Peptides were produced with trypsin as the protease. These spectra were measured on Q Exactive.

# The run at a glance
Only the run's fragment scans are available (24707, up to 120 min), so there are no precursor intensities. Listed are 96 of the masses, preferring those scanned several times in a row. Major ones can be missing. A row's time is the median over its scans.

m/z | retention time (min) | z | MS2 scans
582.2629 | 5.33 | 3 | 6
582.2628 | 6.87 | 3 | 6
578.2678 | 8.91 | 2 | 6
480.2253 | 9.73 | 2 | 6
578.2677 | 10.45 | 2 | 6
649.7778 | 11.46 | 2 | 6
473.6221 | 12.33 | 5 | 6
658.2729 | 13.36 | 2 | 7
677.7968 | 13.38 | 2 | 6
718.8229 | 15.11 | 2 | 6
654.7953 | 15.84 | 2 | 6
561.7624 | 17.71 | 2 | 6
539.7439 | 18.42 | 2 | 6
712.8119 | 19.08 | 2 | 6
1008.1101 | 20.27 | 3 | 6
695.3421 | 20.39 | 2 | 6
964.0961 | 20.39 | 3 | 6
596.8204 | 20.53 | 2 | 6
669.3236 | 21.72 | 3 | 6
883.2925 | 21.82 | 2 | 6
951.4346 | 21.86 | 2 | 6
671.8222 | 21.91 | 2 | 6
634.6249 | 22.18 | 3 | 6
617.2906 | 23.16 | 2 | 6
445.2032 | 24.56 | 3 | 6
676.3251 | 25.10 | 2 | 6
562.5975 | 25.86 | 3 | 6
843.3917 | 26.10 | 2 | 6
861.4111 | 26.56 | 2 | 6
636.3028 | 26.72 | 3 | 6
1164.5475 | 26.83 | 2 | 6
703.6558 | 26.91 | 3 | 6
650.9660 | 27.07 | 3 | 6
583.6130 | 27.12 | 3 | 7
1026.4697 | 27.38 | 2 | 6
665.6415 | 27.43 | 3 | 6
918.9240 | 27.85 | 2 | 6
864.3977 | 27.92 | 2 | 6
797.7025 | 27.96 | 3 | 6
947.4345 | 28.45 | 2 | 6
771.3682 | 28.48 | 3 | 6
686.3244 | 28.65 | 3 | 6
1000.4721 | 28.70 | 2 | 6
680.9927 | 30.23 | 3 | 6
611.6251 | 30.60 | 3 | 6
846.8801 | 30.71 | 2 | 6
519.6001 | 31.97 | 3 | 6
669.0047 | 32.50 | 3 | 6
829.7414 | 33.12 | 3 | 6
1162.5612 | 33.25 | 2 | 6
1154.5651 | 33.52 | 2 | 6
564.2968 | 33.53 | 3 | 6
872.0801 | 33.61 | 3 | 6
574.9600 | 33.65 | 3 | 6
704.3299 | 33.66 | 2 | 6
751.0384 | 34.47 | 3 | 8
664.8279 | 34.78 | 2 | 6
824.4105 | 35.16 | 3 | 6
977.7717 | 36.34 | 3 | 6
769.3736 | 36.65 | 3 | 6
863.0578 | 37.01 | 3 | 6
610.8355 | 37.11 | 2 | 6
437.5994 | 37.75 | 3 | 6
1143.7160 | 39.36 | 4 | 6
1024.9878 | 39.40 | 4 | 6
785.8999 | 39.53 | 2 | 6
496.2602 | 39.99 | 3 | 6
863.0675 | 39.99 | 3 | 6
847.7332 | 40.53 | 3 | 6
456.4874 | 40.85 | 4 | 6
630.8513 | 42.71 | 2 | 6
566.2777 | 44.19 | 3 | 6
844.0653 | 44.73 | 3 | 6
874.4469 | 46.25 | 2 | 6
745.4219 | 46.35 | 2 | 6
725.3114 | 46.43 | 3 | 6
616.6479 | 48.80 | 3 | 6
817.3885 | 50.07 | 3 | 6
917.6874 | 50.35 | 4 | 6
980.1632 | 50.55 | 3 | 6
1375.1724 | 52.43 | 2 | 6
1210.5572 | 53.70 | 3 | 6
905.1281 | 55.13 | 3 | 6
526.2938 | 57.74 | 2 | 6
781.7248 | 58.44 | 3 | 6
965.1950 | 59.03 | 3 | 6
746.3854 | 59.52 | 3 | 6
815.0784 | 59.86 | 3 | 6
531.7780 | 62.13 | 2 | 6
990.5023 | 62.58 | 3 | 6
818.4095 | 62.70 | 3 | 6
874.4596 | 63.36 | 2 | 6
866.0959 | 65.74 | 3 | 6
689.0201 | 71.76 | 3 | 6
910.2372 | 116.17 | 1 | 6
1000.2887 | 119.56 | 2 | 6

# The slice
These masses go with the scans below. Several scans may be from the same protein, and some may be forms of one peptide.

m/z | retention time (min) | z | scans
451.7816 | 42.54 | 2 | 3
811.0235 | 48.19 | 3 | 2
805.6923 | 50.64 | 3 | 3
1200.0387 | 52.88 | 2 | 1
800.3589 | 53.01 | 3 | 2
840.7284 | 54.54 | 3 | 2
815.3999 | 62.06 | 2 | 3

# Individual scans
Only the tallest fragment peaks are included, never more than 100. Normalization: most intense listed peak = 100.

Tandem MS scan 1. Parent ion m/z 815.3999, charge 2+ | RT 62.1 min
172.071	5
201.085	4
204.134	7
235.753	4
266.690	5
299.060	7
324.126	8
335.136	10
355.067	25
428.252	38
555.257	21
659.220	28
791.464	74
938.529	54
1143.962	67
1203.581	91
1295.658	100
What each peak is: 204.134 (y2 +GK), 791.464 (y7), 938.529 (y8 +F), 1295.658 (y11 +NDQ), 172.071 (b2 +NG), 335.136 (b3 +Y)
Interpretation: NGYNDQFFVDLLGK (0.90)

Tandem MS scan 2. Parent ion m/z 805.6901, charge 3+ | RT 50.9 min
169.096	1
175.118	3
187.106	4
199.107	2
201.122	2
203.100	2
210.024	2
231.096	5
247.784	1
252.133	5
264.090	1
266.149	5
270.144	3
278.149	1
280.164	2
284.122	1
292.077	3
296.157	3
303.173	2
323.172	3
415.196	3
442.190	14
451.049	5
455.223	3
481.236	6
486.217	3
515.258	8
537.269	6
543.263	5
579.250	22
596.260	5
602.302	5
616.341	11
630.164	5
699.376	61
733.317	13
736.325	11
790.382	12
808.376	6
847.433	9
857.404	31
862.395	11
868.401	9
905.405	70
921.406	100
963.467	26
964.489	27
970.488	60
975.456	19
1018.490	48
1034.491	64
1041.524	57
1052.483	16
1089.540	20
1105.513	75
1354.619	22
What each peak is: 175.118 (y1 +R), 303.173 (y2 +Q), 579.250 (y4 +EM(ox)), 921.406 (y7 +DNI), 1034.491 (y8 +I), 1105.513 (y9 +A), 231.096 (b2 +TE), 857.404 (y7-64), 970.488 (y8-64), 1041.524 (y9-64), 203.100 (a2), 442.190 (PTEN internal)
Interpretation: TEMC(cam)SFPTENLAIDNIEM(ox)QR (0.80)

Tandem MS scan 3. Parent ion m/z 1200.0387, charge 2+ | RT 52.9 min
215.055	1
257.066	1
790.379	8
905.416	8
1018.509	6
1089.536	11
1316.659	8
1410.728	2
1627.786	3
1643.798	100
What each peak is: 790.379 (y6), 905.416 (y7 +D), 1018.509 (y8 +I), 1089.536 (y9 +A), 1316.659 (y11 +NL), 1643.798 (y14 +PTE)
Interpretation: TEMC(cam)SFPTENLAIDNIEMQR (0.90)

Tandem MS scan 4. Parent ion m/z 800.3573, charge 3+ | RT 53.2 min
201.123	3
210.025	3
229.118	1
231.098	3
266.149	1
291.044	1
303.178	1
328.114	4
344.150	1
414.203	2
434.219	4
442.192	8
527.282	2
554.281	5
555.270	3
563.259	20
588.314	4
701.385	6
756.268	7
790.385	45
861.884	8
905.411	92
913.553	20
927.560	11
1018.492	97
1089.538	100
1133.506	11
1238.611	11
Same neutral mass as scan 3, at another charge and at about the same time. Recurring here: scan 3's y6, y7, y8 and y9.
What each peak is: 303.178 (y2 +QR), 434.219 (y3 +M), 563.259 (y4 +E), 790.385 (y6 +NI), 905.411 (y7 +D), 1018.492 (y8 +I), 1089.538 (y9 +A), 231.098 (b2 +TE), 756.268 (b6), 201.123 (ID-28 internal), 229.118 (ID internal), 442.192 (PTEN internal)
Interpretation: TEMC(cam)SFPTENLAIDNIEMQR (0.90)

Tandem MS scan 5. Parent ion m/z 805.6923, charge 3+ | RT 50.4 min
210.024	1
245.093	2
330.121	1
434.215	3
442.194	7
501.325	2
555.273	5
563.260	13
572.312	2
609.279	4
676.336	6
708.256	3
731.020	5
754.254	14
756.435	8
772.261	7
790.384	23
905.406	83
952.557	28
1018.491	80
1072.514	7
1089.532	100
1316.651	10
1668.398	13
Compared with scan 3, the neutral mass is about 15.99 Da heavier. Shared peaks include scan 3's y6, y7, y8, y9 and y11.
What each peak is: 434.215 (y3 +MQR), 563.260 (y4 +E), 676.336 (y5 +I), 790.384 (y6 +N), 905.406 (y7 +D), 1018.491 (y8 +I), 1089.532 (y9 +A), 1316.651 (y11 +NL), 772.261 (b6), 1072.514 (y9-17), 708.256 (b6-64), 754.254 (b6-18), 555.273 (PTENL internal)
Interpretation: TEM(ox)C(cam)SFPTENLAIDNIEMQR (0.90)

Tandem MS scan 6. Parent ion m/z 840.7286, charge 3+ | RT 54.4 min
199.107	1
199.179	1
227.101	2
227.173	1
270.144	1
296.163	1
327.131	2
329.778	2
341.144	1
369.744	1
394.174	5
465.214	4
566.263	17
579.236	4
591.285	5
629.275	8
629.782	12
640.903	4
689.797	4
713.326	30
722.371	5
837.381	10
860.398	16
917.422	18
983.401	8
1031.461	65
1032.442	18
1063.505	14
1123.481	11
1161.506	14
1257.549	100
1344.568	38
What each peak is: 394.174 (y3 +C(cam)SK), 465.214 (y4 +A), 566.263 (y5 +T), 713.326 (y6 +F), 860.398 (y7 +F), 917.422 (y8 +G), 1031.461 (y9 +N), 1257.549 (y11 +PE), 629.275 (y11^2+), 1344.568 (y12 +S), 227.173 (b2 +IL), 1063.505 (b12), 199.179 (a2), 199.107 (PE-28 internal), 227.101 (PE internal), 341.144 (PEN internal), 629.782 (y11^2+ 13C)
Interpretation: ILASFGTDGSGGLSPENGFFTAC(cam)SK (0.90)

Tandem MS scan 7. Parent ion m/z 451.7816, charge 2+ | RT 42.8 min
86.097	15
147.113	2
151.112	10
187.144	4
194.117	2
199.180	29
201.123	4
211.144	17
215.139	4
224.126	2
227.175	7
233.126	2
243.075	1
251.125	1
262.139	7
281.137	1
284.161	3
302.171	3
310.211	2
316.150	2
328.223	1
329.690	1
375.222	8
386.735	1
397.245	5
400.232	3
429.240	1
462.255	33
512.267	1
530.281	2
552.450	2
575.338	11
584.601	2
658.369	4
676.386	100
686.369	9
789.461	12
What each peak is: 147.113 (y1 +K), 262.139 (y2 +D), 375.222 (y3 +L), 462.255 (y4 +S), 575.338 (y5 +L), 676.386 (y6 +T), 227.175 (b2 +LL), 328.223 (b3 +T), 329.690 (y6-18^2+), 310.211 (b3-18), 199.180 (a2), 187.144 (LT-28 internal), 201.123 (LS internal), 215.139 (LT internal), 284.161 (TLS-18 internal), 302.171 (TLS internal), 316.150 (SLD internal), 86.097 (immonium L/I)
Interpretation: LLTLSLDK (0.99)

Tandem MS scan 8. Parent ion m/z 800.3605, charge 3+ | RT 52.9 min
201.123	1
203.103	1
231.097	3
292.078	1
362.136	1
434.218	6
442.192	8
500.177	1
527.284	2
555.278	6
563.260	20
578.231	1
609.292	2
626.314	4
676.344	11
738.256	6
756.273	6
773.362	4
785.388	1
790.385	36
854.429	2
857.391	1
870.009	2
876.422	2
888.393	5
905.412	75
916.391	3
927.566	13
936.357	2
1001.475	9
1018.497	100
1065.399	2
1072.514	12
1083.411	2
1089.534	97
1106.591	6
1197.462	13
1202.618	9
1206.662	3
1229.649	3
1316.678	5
The same neutral mass as scan 3, at another charge and at about the same time. Recurring here: scan 3's y6, y7, y8 and y9.
What each peak is: 434.218 (y3 +MQR), 563.260 (y4 +E), 676.344 (y5 +I), 790.385 (y6 +N), 905.412 (y7 +D), 1018.497 (y8 +I), 1089.534 (y9 +A), 1202.618 (y10 +L), 231.097 (b2 +TE), 362.136 (b3 +M), 756.273 (b6 +C(cam)SF), 1083.411 (b9 +PTE), 1197.462 (b10 +N), 773.362 (y6-17), 888.393 (y7-17), 1001.475 (y8-17), 1072.514 (y9-17), 738.256 (b6-18), 936.357 (b8-18), 1065.399 (b9-18), 203.103 (a2), 292.078 (MC(cam) internal), 442.192 (PTEN internal), 555.278 (PTENL internal), 626.314 (PTENLA internal)
Interpretation: TEMC(cam)SFPTENLAIDNIEMQR (0.99)

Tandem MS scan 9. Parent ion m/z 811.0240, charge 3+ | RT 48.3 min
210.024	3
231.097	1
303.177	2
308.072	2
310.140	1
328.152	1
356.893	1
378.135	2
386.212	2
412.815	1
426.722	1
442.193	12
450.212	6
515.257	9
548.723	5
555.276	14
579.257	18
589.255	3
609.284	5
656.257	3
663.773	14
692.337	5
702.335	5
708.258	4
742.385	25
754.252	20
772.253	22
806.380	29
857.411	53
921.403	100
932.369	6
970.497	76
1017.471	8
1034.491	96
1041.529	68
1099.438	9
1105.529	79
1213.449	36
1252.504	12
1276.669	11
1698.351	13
Compared with scan 5, this peptide measures about 16.00 Da heavier. Moved by the same mass: scan 5's y3 to 450.212, y4 to 579.257, y5 to 692.337, y6 to 806.380, y7 to 921.403.
What each peak is: 303.177 (y2 +QR), 450.212 (y3 +M(ox)), 579.257 (y4 +E), 692.337 (y5 +I), 806.380 (y6 +N), 921.403 (y7 +D), 1034.491 (y8 +I), 1105.529 (y9 +A), 231.097 (b2 +TE), 378.135 (b3 +M(ox)), 1213.449 (b10), 386.212 (y3-64), 515.257 (y4-64), 742.385 (y6-64), 857.411 (y7-64), 970.497 (y8-64), 1017.471 (y8-17), 1041.529 (y9-64), 754.252 (b6-18), 308.072 (M(ox)C(cam) internal), 442.193 (PTEN internal), 555.276 (PTENL internal)
Interpretation: TEM(ox)C(cam)SFPTENLAIDNIEM(ox)QR (0.99)

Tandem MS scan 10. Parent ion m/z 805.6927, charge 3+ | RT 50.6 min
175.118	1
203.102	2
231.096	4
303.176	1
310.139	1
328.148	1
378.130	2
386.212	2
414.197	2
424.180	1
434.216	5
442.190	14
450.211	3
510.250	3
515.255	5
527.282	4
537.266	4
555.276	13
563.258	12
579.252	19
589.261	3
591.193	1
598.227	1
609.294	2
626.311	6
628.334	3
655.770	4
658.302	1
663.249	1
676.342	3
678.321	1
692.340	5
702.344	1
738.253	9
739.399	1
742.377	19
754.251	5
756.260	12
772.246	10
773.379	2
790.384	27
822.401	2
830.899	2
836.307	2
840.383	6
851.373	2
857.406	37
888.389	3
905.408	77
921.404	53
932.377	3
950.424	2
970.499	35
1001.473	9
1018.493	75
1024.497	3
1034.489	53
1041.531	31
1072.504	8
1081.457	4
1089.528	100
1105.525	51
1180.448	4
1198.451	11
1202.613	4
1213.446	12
Same precursor as scan 5 and at about the same time. The peaks in common include that scan's y3, y4, y5, y6, y7, y8 and y9.
What each peak is: 175.118 (y1 +R), 303.176 (y2 +Q), 434.216 (y3 +M), 563.258 (y4 +E), 676.342 (y5 +I), 790.384 (y6 +N), 905.408 (y7 +D), 1018.493 (y8 +I), 1089.528 (y9 +A), 1202.613 (y10 +L), 822.401 (y14^2+), 231.096 (b2 +TE), 378.130 (b3 +M(ox)), 1213.446 (b10), 888.389 (y7-17), 1001.473 (y8-17), 1072.504 (y9-17), 754.251 (b6-18), 203.102 (a2), 310.139 (PTE-18 internal), 328.148 (PTE internal), 414.197 (AIDN internal), 442.190 (PTEN internal), 555.276 (PTENL internal), 626.311 (PTENLA internal)
Interpretation: TEM(ox)C(cam)SFPTENLAIDNIEMQR (0.99)

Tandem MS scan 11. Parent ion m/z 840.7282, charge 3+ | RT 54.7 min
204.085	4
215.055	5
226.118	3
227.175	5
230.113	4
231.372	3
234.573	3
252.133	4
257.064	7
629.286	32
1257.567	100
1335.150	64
Same precursor as scan 6 and at about the same time. The peaks in common include that scan's b2, y11 and y11^2+.
What each peak is: 1257.567 (y11), 629.286 (y11^2+), 227.175 (b2 +IL)
Interpretation: ILASFGTDGSGGLSPENGFFTAC(cam)SK (0.60)

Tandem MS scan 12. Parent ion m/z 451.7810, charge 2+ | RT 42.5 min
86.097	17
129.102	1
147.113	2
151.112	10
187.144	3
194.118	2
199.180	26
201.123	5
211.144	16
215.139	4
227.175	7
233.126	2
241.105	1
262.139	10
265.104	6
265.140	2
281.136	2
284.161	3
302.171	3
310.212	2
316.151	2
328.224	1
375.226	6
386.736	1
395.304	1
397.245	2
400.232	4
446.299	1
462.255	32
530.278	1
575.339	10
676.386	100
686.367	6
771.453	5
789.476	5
Same precursor as scan 7 and at about the same time. The peaks in common include scan 7's b2, b3, y1, y2, y3, y4, y5 and y6.
What each peak is: 147.113 (y1 +K), 262.139 (y2 +D), 375.226 (y3 +L), 462.255 (y4 +S), 575.339 (y5 +L), 676.386 (y6 +T), 789.476 (y7 +L), 227.175 (b2 +LL), 328.224 (b3 +T), 129.102 (y1-18), 310.212 (b3-18), 199.180 (a2), 187.144 (LT-28 internal), 201.123 (LS internal), 215.139 (LT internal), 284.161 (TLS-18 internal), 302.171 (TLS internal), 316.151 (SLD internal), 86.097 (immonium L/I)
Interpretation: LLTLSLDK (0.99)

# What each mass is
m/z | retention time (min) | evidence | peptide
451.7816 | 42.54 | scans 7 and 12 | LLTLSLDK
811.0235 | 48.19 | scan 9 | TEM(ox)C(cam)SFPTENLAIDNIEM(ox)QR
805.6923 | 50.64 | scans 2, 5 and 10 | TEM(ox)C(cam)SFPTENLAIDNIEMQR
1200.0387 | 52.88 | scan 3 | TEMC(cam)SFPTENLAIDNIEMQR
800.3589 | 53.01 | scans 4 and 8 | TEMC(cam)SFPTENLAIDNIEMQR
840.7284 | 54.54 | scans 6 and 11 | ILASFGTDGSGGLSPENGFFTAC(cam)SK
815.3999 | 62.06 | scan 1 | NGYNDQFFVDLLGK